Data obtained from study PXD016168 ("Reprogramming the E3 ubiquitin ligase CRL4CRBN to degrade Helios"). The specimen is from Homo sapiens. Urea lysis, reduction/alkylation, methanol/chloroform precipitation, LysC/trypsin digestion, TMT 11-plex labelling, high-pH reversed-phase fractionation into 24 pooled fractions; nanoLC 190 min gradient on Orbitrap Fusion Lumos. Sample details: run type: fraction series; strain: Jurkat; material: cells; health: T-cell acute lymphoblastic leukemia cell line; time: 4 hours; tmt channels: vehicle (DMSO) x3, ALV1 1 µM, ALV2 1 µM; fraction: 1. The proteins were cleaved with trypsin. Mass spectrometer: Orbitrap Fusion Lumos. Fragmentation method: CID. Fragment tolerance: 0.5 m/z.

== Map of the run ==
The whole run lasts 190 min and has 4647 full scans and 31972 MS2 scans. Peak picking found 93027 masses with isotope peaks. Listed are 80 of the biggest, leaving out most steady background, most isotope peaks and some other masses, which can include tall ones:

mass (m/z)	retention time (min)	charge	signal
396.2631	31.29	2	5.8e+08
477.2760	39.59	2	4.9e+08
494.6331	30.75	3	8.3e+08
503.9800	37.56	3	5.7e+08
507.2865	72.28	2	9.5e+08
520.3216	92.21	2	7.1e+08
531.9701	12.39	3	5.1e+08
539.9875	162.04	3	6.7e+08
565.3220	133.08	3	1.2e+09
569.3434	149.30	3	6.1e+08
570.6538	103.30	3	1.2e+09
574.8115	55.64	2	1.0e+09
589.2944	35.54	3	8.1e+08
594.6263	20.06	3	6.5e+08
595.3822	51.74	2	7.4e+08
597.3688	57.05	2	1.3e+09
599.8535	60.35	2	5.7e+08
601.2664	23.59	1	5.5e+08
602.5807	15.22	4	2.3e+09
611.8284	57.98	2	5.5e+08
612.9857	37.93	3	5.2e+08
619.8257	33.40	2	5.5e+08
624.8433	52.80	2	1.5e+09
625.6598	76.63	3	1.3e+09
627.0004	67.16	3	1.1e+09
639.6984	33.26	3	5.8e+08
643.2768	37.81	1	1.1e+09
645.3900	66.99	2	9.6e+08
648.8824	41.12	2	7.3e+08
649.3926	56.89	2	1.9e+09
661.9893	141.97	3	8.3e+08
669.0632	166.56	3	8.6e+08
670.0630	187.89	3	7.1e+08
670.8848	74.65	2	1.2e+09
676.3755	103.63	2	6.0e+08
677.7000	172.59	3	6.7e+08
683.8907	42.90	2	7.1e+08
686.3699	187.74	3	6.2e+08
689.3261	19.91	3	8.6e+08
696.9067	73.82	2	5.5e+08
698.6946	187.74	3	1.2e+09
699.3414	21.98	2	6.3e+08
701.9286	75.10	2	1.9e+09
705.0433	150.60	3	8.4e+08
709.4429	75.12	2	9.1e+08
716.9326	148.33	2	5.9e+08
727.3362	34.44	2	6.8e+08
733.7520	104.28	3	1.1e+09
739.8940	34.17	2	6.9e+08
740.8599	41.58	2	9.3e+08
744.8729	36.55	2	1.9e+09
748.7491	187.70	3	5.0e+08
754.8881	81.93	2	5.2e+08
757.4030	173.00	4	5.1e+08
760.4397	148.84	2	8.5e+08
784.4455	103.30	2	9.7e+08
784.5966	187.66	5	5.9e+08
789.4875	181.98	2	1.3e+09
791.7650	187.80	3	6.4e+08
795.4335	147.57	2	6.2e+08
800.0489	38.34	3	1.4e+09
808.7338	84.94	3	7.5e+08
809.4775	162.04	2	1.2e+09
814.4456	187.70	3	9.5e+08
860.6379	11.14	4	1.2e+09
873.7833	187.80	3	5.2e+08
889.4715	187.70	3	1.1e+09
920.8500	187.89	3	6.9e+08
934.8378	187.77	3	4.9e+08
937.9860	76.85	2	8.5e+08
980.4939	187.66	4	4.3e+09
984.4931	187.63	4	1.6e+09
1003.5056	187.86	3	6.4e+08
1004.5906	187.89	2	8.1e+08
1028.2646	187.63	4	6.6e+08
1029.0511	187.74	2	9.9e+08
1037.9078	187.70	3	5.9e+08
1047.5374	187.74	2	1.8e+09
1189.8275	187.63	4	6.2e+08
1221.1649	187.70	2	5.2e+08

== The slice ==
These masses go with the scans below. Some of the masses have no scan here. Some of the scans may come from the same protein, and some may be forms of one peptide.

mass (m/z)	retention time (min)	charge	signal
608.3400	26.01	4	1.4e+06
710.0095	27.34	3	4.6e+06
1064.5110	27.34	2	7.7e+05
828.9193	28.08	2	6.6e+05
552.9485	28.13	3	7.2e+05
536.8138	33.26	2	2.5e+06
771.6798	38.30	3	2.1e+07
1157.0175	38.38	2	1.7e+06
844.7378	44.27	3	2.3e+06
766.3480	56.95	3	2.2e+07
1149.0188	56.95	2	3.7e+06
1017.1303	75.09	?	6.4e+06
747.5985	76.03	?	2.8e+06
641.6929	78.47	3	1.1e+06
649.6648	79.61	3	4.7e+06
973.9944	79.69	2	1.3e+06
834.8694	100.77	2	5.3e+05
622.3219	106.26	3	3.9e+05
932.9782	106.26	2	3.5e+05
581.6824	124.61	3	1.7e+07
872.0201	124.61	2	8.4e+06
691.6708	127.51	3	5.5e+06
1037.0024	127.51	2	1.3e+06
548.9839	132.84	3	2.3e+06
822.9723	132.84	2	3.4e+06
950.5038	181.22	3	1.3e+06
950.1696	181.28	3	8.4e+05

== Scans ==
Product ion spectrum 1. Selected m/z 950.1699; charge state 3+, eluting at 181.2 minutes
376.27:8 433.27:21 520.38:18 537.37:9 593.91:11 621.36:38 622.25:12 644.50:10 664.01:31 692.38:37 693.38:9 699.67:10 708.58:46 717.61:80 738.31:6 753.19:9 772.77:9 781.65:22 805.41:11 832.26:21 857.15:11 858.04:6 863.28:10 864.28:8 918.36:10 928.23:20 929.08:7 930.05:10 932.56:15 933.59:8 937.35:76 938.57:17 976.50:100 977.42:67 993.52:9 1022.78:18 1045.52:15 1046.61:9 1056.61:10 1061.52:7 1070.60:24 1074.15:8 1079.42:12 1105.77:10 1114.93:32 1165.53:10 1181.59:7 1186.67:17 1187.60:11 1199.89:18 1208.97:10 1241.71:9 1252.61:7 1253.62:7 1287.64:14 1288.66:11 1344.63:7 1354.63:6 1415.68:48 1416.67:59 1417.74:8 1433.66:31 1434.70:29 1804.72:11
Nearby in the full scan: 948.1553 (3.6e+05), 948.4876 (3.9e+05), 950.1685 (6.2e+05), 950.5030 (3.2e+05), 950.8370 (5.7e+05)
Annotation: 376.27 is y1 +K(+229.16), 433.27 is y2 +G, 520.38 is y3 +S, 621.36 is y4 +T, 692.38 is y5 +A, 805.41 is y6 +L, 1433.66 is y12, 717.61 is y12++, 753.19 is y13++ +A, 781.65 is y14++ +G, 832.26 is y15++ +T, 937.35 is y17++ +PL, 993.52 is y18++ +I, 863.28 is b5, 976.50 is b6 +I, 537.37 is b7++ +P, 1186.67 is b8 +L, 593.91 is b8++, 1287.64 is b9 +T, 644.50 is b9++, 1344.63 is b10 +G, 1415.68 is b11 +A, 708.58 is b11++, 1022.78 is b17++, 1079.42 is b18++ +L, 1114.93 is b19++ +A, 1165.53 is b20++ +T, 1208.97 is b21++ +S, 1416.67 is y12-NH3, 1105.77 is b19-H2O++, 1045.52 is a7, 622.25 is y4 M+1, 693.38 is y5 M+1, 977.42 is b6 M+1, 1187.60 is b8 M+1, 1288.66 is b9 M+1, 1417.74 is y12-NH3 M+1, 1434.70 is y12 M+1
Call: (+229.16)-LSSWC(+57.02)IPLTGAPNSDNTLATSGK(+229.16), 99%
Protein: Peroxisome biogenesis factor 2 (PEX2, P28328)

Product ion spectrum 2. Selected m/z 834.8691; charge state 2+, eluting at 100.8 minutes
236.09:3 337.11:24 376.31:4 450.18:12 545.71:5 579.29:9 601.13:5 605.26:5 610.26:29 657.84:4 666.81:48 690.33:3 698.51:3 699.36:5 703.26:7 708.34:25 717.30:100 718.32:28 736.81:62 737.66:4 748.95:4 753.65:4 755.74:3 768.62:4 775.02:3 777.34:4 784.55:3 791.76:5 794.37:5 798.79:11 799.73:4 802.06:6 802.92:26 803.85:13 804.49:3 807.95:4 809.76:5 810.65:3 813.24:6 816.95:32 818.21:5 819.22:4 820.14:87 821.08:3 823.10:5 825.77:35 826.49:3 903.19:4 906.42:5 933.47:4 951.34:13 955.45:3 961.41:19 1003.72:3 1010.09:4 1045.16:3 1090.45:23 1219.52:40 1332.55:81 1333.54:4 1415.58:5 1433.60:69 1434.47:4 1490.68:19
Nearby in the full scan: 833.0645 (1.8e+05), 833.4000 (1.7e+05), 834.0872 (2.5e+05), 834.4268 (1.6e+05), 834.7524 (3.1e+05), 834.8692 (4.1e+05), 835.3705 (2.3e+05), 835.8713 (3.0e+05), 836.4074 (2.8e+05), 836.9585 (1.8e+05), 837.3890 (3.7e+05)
Annotation: 236.09 is y2 +GC(+57.02), 337.11 is y3 +T, 450.18 is y4 +L, 579.29 is y5 +E, 708.34 is y6 +E, 951.34 is y8 +NE, 605.26 is b3 +(+229.16)-DME, 718.32 is b4 +I, 961.41 is b6 +NE, 1090.45 is b7 +E, 1219.52 is b8 +E, 1332.55 is b9 +L, 1433.60 is b10 +T, 1490.68 is b11 +G, 1415.58 is b10-H2O, 804.49 is a5, 825.77 is prec-H2O++, 1333.54 is b9 M+1, 1434.47 is b10 M+1
Call: (+229.16)-DMEINEEELTGC(+57.02), 99%
Protein: ATPase family gene 2 protein homolog A (AFG2A, Q8NB90)

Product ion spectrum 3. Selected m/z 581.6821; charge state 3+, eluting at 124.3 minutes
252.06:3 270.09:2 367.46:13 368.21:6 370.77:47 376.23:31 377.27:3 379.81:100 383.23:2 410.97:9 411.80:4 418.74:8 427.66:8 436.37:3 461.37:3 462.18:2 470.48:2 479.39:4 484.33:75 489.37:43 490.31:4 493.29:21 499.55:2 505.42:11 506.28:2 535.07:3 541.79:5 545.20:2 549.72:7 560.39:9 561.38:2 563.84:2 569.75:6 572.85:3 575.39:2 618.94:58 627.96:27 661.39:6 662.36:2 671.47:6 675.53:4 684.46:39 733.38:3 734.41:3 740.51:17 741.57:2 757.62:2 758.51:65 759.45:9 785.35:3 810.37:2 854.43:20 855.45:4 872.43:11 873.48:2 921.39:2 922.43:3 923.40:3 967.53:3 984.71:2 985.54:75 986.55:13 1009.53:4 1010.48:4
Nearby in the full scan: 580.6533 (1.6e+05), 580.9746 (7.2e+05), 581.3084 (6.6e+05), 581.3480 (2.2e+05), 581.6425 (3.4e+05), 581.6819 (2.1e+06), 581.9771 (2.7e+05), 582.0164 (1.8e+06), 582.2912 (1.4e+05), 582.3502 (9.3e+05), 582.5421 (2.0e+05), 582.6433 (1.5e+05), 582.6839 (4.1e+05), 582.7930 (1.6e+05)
Annotation: 376.23 is y1 +K(+229.16), 489.37 is y2 +I, 560.39 is y3 +A, 661.39 is y4 +T, 758.51 is y5 +P, 379.81 is y5++, 436.37 is y6++ +I, 785.35 is b5, 872.43 is b6 +S, 985.54 is b7 +I, 493.29 is b7++, 541.79 is b8++ +P, 627.96 is b10++ +TA, 740.51 is y5-H2O, 854.43 is b6-H2O, 967.53 is b7-H2O, 484.33 is b7-H2O++, 618.94 is b10-H2O++, 675.53 is b11-H2O++, 684.46 is b11++ or b4, 377.27 is y1 M+1, 490.31 is y2 M+1, 561.38 is y3 M+1, 662.36 is y4 M+1, 759.45 is y5 M+1, 855.45 is b6-H2O M+1, 873.48 is b6 M+1, 986.55 is b7 M+1
Call: (+229.16)-EIDPTSIPTAIK(+229.16), 99%
Protein: Serine/Arginine-related protein 53 (RSRC1, Q96IZ7)

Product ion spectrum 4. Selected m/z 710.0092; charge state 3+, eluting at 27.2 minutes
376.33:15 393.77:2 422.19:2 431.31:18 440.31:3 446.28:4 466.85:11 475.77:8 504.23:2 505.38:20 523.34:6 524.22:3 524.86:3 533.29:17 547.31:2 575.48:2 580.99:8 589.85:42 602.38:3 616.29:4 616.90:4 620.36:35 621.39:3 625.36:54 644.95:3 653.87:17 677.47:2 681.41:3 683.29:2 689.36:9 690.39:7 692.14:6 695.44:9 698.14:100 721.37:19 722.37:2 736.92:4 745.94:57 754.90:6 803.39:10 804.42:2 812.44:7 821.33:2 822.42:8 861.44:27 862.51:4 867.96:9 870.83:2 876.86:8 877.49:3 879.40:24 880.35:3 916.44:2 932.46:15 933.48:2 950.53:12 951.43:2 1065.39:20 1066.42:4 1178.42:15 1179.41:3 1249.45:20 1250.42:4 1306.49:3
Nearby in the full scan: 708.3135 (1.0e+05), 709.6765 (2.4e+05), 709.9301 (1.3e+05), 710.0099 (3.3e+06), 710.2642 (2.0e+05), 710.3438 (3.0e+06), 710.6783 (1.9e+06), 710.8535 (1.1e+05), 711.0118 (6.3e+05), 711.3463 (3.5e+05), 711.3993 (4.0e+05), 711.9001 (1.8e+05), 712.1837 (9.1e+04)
Annotation: 376.33 is y1 +K(+229.16), 505.38 is y2 +E, 620.36 is y3 +D, 721.37 is y4 +T, 822.42 is y5 +T, 879.40 is y6 +G, 440.31 is y6++, 475.77 is y7++ +A, 446.28 is b2 +(+229.16)-SE, 547.31 is b3 +T, 821.33 is b5 +C(+57.02)N, 1065.39 is b7 +ED, 533.29 is b7++, 1249.45 is b9 +LA, 625.36 is b9++, 1306.49 is b10 +G, 653.87 is b10++, 754.90 is b12++ +TT, 812.44 is b13++ +D, 876.86 is b14++ +E, 602.38 is y3-H2O, 861.44 is y6-H2O, 689.36 is b4-H2O, 616.29 is b9-H2O++, 695.44 is b11-H2O++, 745.94 is b12-H2O++, 867.96 is b14-H2O++, 580.99 is b8-H2O++ or y9-H2O++, 589.85 is y9++ or b8++, 803.39 is b5-H2O or b13-H2O++, 932.46 is b6-H2O or y7-H2O, 950.53 is y7 or b6, 1178.42 is b8 or y9, 621.39 is y3 M+1, 722.37 is y4 M+1, 862.51 is y6-H2O M+1, 880.35 is y6 M+1, 1066.42 is b7 M+1, 1250.42 is b9 M+1
Call: (+229.16)-SETC(+57.02)NEDLAGTTDEK(+229.16), 99%
Protein: ETS-related transcription factor Elf-2 (ELF2, Q15723)

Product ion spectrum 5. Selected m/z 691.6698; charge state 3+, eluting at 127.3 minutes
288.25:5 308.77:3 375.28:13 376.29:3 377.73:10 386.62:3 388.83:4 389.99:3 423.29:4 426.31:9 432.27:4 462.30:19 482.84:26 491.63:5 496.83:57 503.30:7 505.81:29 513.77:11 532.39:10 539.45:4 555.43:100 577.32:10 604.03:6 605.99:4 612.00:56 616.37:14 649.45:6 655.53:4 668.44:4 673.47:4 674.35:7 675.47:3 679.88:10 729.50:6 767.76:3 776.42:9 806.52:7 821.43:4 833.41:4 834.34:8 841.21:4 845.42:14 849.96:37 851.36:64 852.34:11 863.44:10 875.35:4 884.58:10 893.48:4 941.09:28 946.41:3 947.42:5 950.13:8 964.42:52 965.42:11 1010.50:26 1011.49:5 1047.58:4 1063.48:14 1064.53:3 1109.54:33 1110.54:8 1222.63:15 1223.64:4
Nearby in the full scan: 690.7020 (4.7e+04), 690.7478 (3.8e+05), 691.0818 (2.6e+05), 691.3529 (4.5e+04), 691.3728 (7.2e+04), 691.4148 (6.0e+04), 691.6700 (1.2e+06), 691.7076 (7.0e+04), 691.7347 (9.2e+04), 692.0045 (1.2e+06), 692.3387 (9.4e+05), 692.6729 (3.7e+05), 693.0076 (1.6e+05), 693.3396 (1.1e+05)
Annotation: 288.25 is y2 +LR, 375.28 is y3 +S, 462.30 is y4 +S, 577.32 is y5 +D, 851.36 is y7 +C(+57.02)N, 426.31 is y7++, 964.42 is y8 +I, 482.84 is y8++, 1063.48 is y9 +V, 532.39 is y9++, 605.99 is y10++ +F, 649.45 is y11++ +S, 729.50 is y12++ +C(+57.02), 821.43 is y14++ +AI, 432.27 is b2 +(+229.16)-SD, 503.30 is b3 +A, 616.37 is b4 +I, 776.42 is b5 +C(+57.02), 863.44 is b6 +S, 1010.50 is b7 +F, 505.81 is b7++, 1109.54 is b8 +V, 555.43 is b8++, 1222.63 is b9 +I, 612.00 is b9++, 806.52 is b12++ +C(+57.02)ND, 849.96 is b13++ +S, 893.48 is b14++ +S, 950.13 is b15++ +L, 674.35 is y6-NH3, 833.41 is y7-H2O, 834.34 is y7-NH3, 946.41 is y8-H2O, 947.42 is y8-NH3, 845.42 is b6-H2O, 884.58 is b14-H2O++, 941.09 is b15-H2O++, 376.29 is y3 M+1, 675.47 is y6-NH3 M+1, 852.34 is y7 M+1, 965.42 is y8 M+1, 1011.49 is b7 M+1, 1064.53 is y9 M+1, 1110.54 is b8 M+1, 1223.64 is b9 M+1
Call: (+229.16)-SDAIC(+57.02)SFVIC(+57.02)NDSSLR, 99%
Protein: Rho GTPase-activating protein 19 (ARHGAP19, Q14CB8)

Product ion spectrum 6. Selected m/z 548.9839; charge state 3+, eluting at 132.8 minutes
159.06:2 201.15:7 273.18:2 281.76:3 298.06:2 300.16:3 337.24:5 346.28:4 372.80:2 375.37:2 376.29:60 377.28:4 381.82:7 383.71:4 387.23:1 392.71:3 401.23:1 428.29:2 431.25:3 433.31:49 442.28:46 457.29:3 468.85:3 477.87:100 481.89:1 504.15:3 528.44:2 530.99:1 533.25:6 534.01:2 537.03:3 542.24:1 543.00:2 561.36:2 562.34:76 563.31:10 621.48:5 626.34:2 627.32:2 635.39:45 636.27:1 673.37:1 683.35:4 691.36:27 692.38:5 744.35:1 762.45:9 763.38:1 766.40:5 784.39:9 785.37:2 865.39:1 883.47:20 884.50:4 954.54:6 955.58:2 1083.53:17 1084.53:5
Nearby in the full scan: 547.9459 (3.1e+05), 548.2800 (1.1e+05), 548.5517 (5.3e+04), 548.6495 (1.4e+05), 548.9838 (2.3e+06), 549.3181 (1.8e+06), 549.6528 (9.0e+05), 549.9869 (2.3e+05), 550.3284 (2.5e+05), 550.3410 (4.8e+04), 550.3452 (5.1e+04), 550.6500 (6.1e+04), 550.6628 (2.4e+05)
Annotation: 376.29 is y1 +K(+229.16), 562.34 is y2 +W, 281.76 is y2++, 691.36 is y3 +E, 346.28 is y3++, 762.45 is y4 +A, 381.82 is y4++, 431.25 is y5++ +V, 457.29 is b2 +(+229.16)-IN, 683.35 is b4 +PE, 784.39 is b5 +T, 392.71 is b5++, 883.47 is b6 +V, 442.28 is b6++, 954.54 is b7 +A, 477.87 is b7++, 1083.53 is b8 +E, 635.39 is b9++ +W, 766.40 is b5-H2O, 383.71 is b5-H2O++, 433.31 is b6-H2O++, 468.85 is b7-H2O++, 533.25 is b8-H2O++, 159.06 is imm(W), 377.28 is y1 M+1, 563.31 is y2 M+1, 692.38 is y3 M+1, 763.38 is y4 M+1, 785.37 is b5 M+1, 884.50 is b6 M+1, 955.58 is b7 M+1, 1084.53 is b8 M+1
Call: (+229.16)-INPETVAEWK(+229.16), 99%
Protein: ORC ubiquitin ligase 1 (OBI1, Q5W0B1)

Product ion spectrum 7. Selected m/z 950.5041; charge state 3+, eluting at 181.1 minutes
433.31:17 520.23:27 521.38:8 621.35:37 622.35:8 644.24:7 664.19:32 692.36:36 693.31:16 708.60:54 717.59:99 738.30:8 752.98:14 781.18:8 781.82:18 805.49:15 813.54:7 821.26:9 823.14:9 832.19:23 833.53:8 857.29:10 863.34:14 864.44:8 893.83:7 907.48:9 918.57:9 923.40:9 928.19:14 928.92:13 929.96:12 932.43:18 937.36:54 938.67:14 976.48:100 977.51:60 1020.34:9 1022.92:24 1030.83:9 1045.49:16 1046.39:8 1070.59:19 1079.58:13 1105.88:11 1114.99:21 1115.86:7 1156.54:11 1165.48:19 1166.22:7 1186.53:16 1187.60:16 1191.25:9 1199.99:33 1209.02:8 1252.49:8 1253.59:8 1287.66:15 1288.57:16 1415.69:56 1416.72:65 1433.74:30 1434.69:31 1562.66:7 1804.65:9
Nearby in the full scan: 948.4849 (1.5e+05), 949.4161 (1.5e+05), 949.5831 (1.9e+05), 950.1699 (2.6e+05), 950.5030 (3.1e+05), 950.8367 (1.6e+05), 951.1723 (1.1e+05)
Annotation: 433.31 is y2 +GK(+229.16), 520.23 is y3 +S, 621.35 is y4 +T, 692.36 is y5 +A, 805.49 is y6 +L, 1433.74 is y12, 717.59 is y12++, 752.98 is y13++ +A, 781.82 is y14++ +G, 832.19 is y15++ +T, 937.36 is y17++ +PL, 863.34 is b5, 976.48 is b6 +I, 1186.53 is b8 +PL, 1287.66 is b9 +T, 644.24 is b9++, 1415.69 is b11 +GA, 708.60 is b11++, 857.29 is b14++ +PNS, 1022.92 is b17++ +DNT, 1114.99 is b19++ +LA, 1165.48 is b20++ +T, 1209.02 is b21++ +S, 1416.72 is y12-NH3, 823.14 is y15-H2O++, 928.19 is y17-H2O++, 521.38 is y3 M+1, 622.35 is y4 M+1, 693.31 is y5 M+1, 864.44 is b5 M+1, 977.51 is b6 M+1, 1434.69 is y12 M+1
Call: (+229.16)-LSSWC(+57.02)IPLTGAPNSDNTLATSGK(+229.16) isolated at M+1, 70%; alternatively (+229.16)-LSSWC(+57.02)IPLTGAPNSDN(+0.98)TLATSGK(+229.16), 15%; alternatively (+229.16)-LSSWC(+57.02)IPLTGAPN(+0.98)SDNTLATSGK(+229.16), 10%
Either deamidation, or the instrument picked a heavier isotope.
Protein: Peroxisome biogenesis factor 2 (PEX2, P28328)

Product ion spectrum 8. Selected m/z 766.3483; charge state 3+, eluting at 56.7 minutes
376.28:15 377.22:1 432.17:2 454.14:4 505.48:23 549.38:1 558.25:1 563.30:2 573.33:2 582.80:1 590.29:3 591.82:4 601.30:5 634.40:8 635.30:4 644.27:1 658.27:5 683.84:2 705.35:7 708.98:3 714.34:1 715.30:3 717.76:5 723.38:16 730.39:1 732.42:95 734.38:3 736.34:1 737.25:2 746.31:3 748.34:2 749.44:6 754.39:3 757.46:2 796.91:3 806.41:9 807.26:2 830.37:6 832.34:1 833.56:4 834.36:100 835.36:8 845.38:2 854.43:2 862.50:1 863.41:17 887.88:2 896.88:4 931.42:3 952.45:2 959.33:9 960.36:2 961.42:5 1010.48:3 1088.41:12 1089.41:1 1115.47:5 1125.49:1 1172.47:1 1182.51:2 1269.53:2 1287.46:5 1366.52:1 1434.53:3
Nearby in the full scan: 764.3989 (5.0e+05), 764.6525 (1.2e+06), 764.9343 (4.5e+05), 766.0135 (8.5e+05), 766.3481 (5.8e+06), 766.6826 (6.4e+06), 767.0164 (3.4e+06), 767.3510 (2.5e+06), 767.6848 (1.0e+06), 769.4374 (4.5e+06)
Annotation: 376.28 is y1 +K(+229.16), 634.40 is y3 +EE, 749.44 is y4 +D, 806.41 is y5 +G, 863.41 is y6 +G, 1125.49 is y8 +DF, 1182.51 is y9 +G, 591.82 is y9++, 732.42 is y12++ +PPS, 796.91 is y13++ +E, 590.29 is b3 +(+229.16)-NDM, 705.35 is b4 +D, 834.36 is b5 +E, 931.42 is b6 +P, 1115.47 is b8 +PS, 1172.47 is b9 +G, 1287.46 is b10 +D, 1434.53 is b11 +F, 717.76 is b11++, 746.31 is b12++ +G, 896.88 is b15++ +GDE, 961.42 is b16++ +E, 723.38 is y12-H2O++, 708.98 is b11-H2O++, 887.88 is b15-H2O++, 505.48 is y2 or y7++, 377.22 is y1 M+1, 807.26 is y5 M+1, 835.36 is b5 M+1
Call: (+229.16)-NDMDEPPSGDFGGDEEK(+229.16), 99%
Protein: Chromodomain-helicase-DNA-binding protein 4 (CHD4, Q14839)

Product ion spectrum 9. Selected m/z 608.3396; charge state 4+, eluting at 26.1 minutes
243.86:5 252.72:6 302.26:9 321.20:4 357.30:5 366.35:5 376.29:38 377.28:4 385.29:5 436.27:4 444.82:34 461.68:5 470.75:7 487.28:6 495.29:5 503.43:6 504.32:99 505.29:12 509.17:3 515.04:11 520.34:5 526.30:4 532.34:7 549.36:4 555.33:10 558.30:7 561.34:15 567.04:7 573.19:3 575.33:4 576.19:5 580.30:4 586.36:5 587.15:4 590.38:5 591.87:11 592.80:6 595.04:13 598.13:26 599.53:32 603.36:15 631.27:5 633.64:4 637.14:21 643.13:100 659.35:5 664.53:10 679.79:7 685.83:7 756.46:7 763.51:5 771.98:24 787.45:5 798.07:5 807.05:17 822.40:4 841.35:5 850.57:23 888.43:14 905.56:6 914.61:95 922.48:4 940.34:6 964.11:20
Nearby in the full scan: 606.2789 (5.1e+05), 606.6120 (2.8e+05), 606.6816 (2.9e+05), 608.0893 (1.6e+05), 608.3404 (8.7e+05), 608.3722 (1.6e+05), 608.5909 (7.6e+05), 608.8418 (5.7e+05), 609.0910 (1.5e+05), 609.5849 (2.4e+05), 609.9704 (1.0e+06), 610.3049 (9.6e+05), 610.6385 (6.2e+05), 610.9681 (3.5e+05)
Annotation: 376.29 is y1 +K(+229.16), 504.32 is y2 +Q, 603.36 is y3 +V, 302.26 is y3++, 771.98 is y12++, 515.04 is y12+++, 822.40 is y13++ +T, 558.30 is b3 +(+229.16)-QSL, 659.35 is b4 +T, 787.45 is b5 +Q, 888.43 is b6 +T, 444.82 is b6++, 599.53 is b9++ +PGR, 664.53 is b10++ +E, 756.46 is b12++ +PS, 807.05 is b13++ +T, 850.57 is b14++ +S, 914.61 is b15++ +Q, 964.11 is b16++ +V, 487.28 is y2-NH3, 586.36 is y3-NH3, 377.28 is y1 M+1, 505.29 is y2 M+1
Call: (+229.16)-QSLTQTPGREPSTSQVQK(+229.16), 99%
Protein: Rho GTPase-activating protein 19 (ARHGAP19, Q14CB8)

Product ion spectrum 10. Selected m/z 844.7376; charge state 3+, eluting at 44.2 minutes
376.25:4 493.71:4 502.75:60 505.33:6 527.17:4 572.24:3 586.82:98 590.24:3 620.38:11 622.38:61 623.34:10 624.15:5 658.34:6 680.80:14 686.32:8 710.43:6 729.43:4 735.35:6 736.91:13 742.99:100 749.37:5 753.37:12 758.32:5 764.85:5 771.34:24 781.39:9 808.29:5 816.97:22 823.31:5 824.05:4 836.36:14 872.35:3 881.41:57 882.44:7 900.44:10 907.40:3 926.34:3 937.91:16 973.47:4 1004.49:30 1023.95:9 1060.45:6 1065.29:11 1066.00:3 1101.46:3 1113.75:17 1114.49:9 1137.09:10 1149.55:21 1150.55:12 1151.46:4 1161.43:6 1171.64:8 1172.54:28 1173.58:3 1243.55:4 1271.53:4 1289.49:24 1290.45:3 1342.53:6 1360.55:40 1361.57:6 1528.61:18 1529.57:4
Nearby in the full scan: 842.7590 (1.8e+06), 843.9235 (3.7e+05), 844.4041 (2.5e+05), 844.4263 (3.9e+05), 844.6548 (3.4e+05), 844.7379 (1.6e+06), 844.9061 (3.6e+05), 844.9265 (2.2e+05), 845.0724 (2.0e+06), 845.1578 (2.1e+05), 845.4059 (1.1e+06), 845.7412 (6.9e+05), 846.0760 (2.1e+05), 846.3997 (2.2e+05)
Annotation: 376.25 is y1 +K(+229.16), 505.33 is y2 +E, 620.38 is y3 +D, 749.37 is y4 +E, 836.36 is y5 +S, 907.40 is y6 +A, 1004.49 is y7 +P, 502.75 is y7++, 1172.54 is y9 +PA, 586.82 is y9++, 1243.55 is y10 +A, 622.38 is y10++, 686.32 is y11++ +Q, 736.91 is y12++ +T, 816.97 is y13++ +C(+57.02), 881.41 is y14++ +E, 937.91 is y15++ +I, 973.47 is y16++ +A, 1023.95 is y17++ +T, 1137.09 is y19++ +PE, 658.34 is b7, 771.34 is b8 +I, 900.44 is b9 +E, 1060.45 is b10 +C(+57.02), 1161.43 is b11 +T, 1289.49 is b12 +Q, 1360.55 is b13 +A, 680.80 is b13++, 729.43 is b14++ +P, 1528.61 is b15 +A, 764.85 is b15++, 753.37 is b8-H2O, 572.24 is b11-H2O++, 1271.53 is b12-H2O, 1342.53 is b13-H2O, 1173.58 is y9 M+1, 1290.45 is b12 M+1, 1361.57 is b13 M+1, 1529.57 is b15 M+1
Call: STAPETAIEC(+57.02)TQAPAPASEDEK(+229.16), 99%
Protein: Chromodomain-helicase-DNA-binding protein 4 (CHD4, Q14839)

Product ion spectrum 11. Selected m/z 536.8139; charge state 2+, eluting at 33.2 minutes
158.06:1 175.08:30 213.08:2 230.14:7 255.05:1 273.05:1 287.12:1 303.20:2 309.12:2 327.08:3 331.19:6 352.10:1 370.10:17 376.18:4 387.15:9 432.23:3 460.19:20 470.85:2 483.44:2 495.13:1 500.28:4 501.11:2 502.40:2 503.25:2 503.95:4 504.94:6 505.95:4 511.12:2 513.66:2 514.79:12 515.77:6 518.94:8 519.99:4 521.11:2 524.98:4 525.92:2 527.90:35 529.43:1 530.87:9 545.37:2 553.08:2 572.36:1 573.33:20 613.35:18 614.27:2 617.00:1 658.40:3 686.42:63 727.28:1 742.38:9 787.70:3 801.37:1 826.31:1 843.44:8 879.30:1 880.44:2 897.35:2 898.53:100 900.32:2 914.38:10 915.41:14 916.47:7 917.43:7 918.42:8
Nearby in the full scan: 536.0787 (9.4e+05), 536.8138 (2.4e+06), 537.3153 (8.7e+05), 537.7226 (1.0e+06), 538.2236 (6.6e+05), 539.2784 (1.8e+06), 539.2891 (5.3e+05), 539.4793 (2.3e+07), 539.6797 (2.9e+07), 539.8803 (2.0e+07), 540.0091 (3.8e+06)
Annotation: 175.08 is y1 +R, 387.15 is y3 +PD, 500.28 is y4 +I, 613.35 is y5 +I, 742.38 is y6 +E, 331.19 is b1 +(+229.16)-T, 460.19 is b2 +E, 573.33 is b3 +I, 686.42 is b4 +I, 898.53 is b6 +PD, 370.10 is y3-NH3, 432.23 is a2, 658.40 is a4, 527.90 is prec-H2O++, 501.11 is y4 M+1, 614.27 is y5 M+1
Call: (+229.16)-TEIIPDR, 99%
Protein: Ethanolamine-phosphate cytidylyltransferase (PCYT2, Q99447)

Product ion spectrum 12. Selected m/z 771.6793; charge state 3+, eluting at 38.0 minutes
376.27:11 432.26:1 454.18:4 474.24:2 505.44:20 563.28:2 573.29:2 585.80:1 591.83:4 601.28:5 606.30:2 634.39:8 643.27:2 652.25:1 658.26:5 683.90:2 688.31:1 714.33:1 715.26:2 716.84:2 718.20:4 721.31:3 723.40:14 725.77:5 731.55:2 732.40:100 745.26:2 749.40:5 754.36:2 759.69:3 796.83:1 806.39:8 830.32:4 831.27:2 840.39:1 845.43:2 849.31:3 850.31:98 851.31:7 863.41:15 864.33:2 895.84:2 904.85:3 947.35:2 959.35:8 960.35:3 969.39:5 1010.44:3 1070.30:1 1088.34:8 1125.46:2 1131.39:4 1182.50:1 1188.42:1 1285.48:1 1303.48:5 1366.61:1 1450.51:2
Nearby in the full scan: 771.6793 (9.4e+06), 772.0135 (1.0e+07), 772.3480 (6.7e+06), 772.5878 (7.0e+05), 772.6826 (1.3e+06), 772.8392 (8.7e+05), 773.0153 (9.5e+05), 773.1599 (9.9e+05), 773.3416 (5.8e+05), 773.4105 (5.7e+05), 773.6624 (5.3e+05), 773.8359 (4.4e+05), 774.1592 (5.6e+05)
Compared with scan 8, the neutral mass is about 15.99 Da heavier. Shared peaks include scan 8's y3, y4, y5, y6, y8, y9, y9++ and y12++. Moved by the same mass: that scan's b3 to 606.30, b4 to 721.31, b5 to 850.31, b6 to 947.35, b8 to 1131.39.
Annotation: 376.27 is y1 +K(+229.16), 505.44 is y2 +E, 634.39 is y3 +E, 749.40 is y4 +D, 806.39 is y5 +G, 863.41 is y6 +G, 1010.44 is y7 +F, 1125.46 is y8 +D, 1182.50 is y9 +G, 591.83 is y9++, 1366.61 is y11 +PS, 732.40 is y12++ +P, 606.30 is b3 +(+229.16)-NDM(+15.99), 721.31 is b4 +D, 850.31 is b5 +E, 947.35 is b6 +P, 1131.39 is b8 +PS, 1303.48 is b10 +GD, 1450.51 is b11 +F, 725.77 is b11++, 754.36 is b12++ +G, 904.85 is b15++ +GDE, 969.39 is b16++ +E, 723.40 is y12-H2O++, 643.27 is b10-H2O++, 716.84 is b11-H2O++, 895.84 is b15-H2O++, 851.31 is b5 M+1, 864.33 is y6 M+1
Call: (+229.16)-NDM(+15.99)DEPPSGDFGGDEEK(+229.16), 99%
Protein: Chromodomain-helicase-DNA-binding protein 4 (CHD4, Q14839)

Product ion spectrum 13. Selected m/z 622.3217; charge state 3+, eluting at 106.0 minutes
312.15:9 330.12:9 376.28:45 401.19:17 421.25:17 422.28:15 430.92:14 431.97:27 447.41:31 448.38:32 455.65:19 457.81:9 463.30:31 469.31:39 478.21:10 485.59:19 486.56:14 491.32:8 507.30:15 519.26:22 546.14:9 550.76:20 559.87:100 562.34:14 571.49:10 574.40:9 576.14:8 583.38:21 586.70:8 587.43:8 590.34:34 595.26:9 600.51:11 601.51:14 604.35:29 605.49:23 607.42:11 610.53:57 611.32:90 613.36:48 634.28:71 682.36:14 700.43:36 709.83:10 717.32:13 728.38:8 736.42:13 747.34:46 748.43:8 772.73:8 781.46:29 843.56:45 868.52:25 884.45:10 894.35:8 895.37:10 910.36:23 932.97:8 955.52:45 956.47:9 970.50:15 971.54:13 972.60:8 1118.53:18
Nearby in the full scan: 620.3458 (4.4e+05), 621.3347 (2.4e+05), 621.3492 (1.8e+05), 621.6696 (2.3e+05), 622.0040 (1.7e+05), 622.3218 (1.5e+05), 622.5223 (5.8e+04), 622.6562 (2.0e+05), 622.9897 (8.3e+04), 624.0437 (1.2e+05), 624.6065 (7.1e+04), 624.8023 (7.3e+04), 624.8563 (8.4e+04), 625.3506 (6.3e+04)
Annotation: 519.26 is y4, 634.28 is y5 +D, 747.34 is y6 +L, 910.36 is y7 +Y, 455.65 is y7++, 491.32 is y8++ +A, 583.38 is y10++ +PS, 571.49 is b3 +(+229.16)-LID, 700.43 is b4 +E, 884.45 is b6 +PS, 955.52 is b7 +A, 478.21 is b7++, 1118.53 is b8 +Y, 559.87 is b8++, 717.32 is b11++ +LDS, 682.36 is b4-H2O, 469.31 is b7-H2O++, 550.76 is b8-H2O++, 607.42 is b9-H2O++, 748.43 is y6 M+1, 956.47 is b7 M+1
Call: (+229.16)-LIDEPSAYLDSEQR, 99%
Protein: ATP-binding cassette sub-family E member 1 (ABCE1, P61221)

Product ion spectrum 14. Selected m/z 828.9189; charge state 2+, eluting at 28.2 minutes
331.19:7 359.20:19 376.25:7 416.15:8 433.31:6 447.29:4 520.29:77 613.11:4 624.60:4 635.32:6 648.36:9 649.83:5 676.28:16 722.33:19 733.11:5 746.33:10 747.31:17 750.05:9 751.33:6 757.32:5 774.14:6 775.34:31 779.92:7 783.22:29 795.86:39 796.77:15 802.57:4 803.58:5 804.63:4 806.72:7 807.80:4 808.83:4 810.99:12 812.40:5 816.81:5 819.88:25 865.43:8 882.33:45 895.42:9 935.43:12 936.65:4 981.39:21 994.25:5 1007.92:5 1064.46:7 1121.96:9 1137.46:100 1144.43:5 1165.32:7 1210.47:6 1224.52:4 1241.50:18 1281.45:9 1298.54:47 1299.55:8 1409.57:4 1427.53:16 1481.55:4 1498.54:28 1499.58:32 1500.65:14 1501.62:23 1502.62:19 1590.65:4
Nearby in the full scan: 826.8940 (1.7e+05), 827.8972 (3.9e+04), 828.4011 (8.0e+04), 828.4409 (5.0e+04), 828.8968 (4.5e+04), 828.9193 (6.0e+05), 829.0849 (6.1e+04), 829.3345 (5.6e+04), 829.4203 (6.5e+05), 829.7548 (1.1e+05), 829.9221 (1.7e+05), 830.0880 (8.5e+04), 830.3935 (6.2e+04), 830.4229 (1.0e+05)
Annotation: 376.25 is y1 +K(+229.16), 433.31 is y2 +G, 520.29 is y3 +S, 635.32 is y4 +D, 722.33 is y5 +S, 882.33 is y6 +C(+57.02), 981.39 is y7 +V, 1144.43 is y8 +Y, 1241.50 is y9 +P, 1298.54 is y10 +G, 649.83 is y10++, 416.15 is b2 +(+229.16)-EG, 676.28 is b4 +PY, 775.34 is b5 +V, 935.43 is b6 +C(+57.02), 1137.46 is b8 +SD, 1281.45 is b10 +SG, 865.43 is y6-NH3, 757.32 is b5-H2O, 331.19 is a1, 648.36 is a4, 747.31 is a5, 359.20 is b1 or y1-NH3, 819.88 is prec-H2O++, 1299.55 is y10 M+1
Call: (+229.16)-EGPYVC(+57.02)SDSGK(+229.16), 99%
Protein: Zinc finger protein 776 (ZNF776, Q68DI1)

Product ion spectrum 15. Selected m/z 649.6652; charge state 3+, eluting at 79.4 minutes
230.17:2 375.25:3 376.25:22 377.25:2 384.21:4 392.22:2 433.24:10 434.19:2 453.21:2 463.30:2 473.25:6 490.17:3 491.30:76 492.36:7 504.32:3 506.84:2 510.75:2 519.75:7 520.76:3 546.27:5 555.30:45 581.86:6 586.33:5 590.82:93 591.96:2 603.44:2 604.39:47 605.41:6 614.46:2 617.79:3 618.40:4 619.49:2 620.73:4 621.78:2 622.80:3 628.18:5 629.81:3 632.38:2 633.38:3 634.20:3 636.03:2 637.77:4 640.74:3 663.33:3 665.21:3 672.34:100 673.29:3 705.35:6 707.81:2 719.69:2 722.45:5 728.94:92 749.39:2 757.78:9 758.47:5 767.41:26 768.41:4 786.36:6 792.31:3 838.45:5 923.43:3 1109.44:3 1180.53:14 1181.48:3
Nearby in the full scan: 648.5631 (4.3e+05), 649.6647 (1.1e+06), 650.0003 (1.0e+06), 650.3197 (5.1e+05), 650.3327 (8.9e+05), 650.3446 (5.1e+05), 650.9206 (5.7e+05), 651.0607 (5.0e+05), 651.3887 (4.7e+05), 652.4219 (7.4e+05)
Annotation: 376.25 is y1 +K(+229.16), 491.30 is y2 +D, 604.39 is y3 +L, 767.41 is y4 +Y, 384.21 is y4++, 838.45 is y5 +A, 705.35 is b5, 792.31 is b6 +S, 923.43 is b7 +M, 519.75 is b8++ +D, 1109.44 is b9 +A, 555.30 is b9++, 1180.53 is b10 +A, 590.82 is b10++, 672.34 is b11++ +Y, 728.94 is b12++ +L, 786.36 is b13++ +D, 473.25 is y2-H2O, 586.33 is y3-H2O, 749.39 is y4-H2O, 453.21 is b7-H2O++, 510.75 is b8-H2O++, 546.27 is b9-H2O++, 663.33 is b11-H2O++, 377.25 is y1 M+1, 492.36 is y2 M+1, 605.41 is y3 M+1, 768.41 is y4 M+1, 1181.48 is b10 M+1
Call: (+229.16)-TSSEASMDAAYLDK(+229.16), 99%
Protein: ORC ubiquitin ligase 1 (OBI1, Q5W0B1)

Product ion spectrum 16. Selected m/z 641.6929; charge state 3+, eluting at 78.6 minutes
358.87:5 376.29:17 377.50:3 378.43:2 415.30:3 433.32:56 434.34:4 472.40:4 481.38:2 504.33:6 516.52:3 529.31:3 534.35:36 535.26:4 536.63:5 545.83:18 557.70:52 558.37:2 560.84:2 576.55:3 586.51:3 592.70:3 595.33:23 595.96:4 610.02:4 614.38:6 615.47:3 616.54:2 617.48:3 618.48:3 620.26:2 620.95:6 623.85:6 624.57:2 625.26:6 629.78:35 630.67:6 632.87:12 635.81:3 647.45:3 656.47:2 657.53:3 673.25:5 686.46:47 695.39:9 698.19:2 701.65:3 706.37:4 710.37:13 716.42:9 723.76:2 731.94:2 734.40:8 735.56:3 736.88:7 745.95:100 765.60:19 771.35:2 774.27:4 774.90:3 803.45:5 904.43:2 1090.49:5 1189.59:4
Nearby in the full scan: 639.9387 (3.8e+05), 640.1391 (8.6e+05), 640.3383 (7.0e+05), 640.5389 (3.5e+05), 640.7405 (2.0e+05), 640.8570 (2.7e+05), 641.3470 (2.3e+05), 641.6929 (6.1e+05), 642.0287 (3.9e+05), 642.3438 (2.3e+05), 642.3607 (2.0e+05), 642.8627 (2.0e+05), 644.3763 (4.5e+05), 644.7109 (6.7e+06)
Annotation: 376.29 is y1 +K(+229.16), 433.32 is y2 +G, 534.35 is y3 +T, 647.45 is y4 +L, 734.40 is y5 +S, 560.84 is y9++, 656.47 is b4, 803.45 is b5 +M(+15.99), 904.43 is b6 +T, 1090.49 is b8 +GE, 545.83 is b8++, 1189.59 is b9 +V, 595.33 is b9++, 695.39 is b11++ +SL, 745.95 is b12++ +T, 415.30 is y2-H2O, 716.42 is y5-H2O, 629.78 is b10-H2O++, 686.46 is b11-H2O++, 765.60 is b13-H2O++, 434.34 is y2 M+1, 535.26 is y3 M+1, 735.56 is y5 M+1
Call: (+229.16)-QNLAM(+15.99)TGEVSLTGK(+229.16), 99%
Protein: Lon protease homolog, mitochondrial (LONP1, P36776)

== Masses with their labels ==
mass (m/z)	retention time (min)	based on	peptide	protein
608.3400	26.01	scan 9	(+229.16)-QSLTQTPGREPSTSQVQK(+229.16)	ARHGAP19
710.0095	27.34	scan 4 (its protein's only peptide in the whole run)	(+229.16)-SETC(+57.02)NEDLAGTTDEK(+229.16)	ELF2 (rests on one peptide)
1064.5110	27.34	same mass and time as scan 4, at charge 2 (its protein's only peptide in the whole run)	(+229.16)-SETC(+57.02)NEDLAGTTDEK(+229.16)	ELF2 (rests on one peptide)
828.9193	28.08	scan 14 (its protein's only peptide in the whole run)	(+229.16)-EGPYVC(+57.02)SDSGK(+229.16)	ZNF776 (rests on one peptide)
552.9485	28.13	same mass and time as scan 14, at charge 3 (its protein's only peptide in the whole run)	(+229.16)-EGPYVC(+57.02)SDSGK(+229.16)	ZNF776 (rests on one peptide)
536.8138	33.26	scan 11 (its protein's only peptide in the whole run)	(+229.16)-TEIIPDR	PCYT2 (rests on one peptide)
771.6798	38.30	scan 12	(+229.16)-NDM(+15.99)DEPPSGDFGGDEEK(+229.16)	CHD4
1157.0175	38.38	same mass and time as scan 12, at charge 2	(+229.16)-NDM(+15.99)DEPPSGDFGGDEEK(+229.16)	CHD4
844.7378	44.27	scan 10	STAPETAIEC(+57.02)TQAPAPASEDEK(+229.16)	CHD4
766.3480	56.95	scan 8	(+229.16)-NDMDEPPSGDFGGDEEK(+229.16)	CHD4
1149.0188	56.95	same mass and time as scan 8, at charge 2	(+229.16)-NDMDEPPSGDFGGDEEK(+229.16)	CHD4
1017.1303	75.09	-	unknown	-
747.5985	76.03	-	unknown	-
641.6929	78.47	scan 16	(+229.16)-QNLAM(+15.99)TGEVSLTGK(+229.16)	LONP1
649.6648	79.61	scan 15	(+229.16)-TSSEASMDAAYLDK(+229.16)	OBI1
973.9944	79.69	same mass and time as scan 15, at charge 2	(+229.16)-TSSEASMDAAYLDK(+229.16)	OBI1
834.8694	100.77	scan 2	(+229.16)-DMEINEEELTGC(+57.02)	AFG2A
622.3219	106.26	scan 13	(+229.16)-LIDEPSAYLDSEQR	ABCE1
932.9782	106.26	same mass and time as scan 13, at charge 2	(+229.16)-LIDEPSAYLDSEQR	ABCE1
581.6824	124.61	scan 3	(+229.16)-EIDPTSIPTAIK(+229.16)	RSRC1
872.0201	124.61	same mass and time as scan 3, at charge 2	(+229.16)-EIDPTSIPTAIK(+229.16)	RSRC1
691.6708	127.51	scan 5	(+229.16)-SDAIC(+57.02)SFVIC(+57.02)NDSSLR	ARHGAP19
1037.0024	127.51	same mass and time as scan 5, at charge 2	(+229.16)-SDAIC(+57.02)SFVIC(+57.02)NDSSLR	ARHGAP19
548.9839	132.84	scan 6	(+229.16)-INPETVAEWK(+229.16)	OBI1
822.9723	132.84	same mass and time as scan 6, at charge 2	(+229.16)-INPETVAEWK(+229.16)	OBI1
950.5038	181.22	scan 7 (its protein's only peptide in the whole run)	(+229.16)-LSSWC(+57.02)IPLTGAPNSDNTLATSGK(+229.16) isolated at M+1 (uncertain)	PEX2 (rests on one peptide)
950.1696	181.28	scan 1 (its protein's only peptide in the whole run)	(+229.16)-LSSWC(+57.02)IPLTGAPNSDNTLATSGK(+229.16)	PEX2 (rests on one peptide)

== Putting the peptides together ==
- Scans 5 and 9: 2 peptides of Rho GTPase-activating protein 19 (ARHGAP19, Q14CB8). These scans cover residues 19-34 and 399-416 of its 494 residues.
- Scans 6 and 15: 2 peptides of ORC ubiquitin ligase 1 (OBI1, Q5W0B1). These scans cover residues 152-161 and 524-537 of its 726 residues.
- Scans 8, 10 and 12: 2 peptides of Chromodomain-helicase-DNA-binding protein 4 (CHD4, Q14839). These scans cover residues 578-594 and 1585-1606 of its 1912 residues.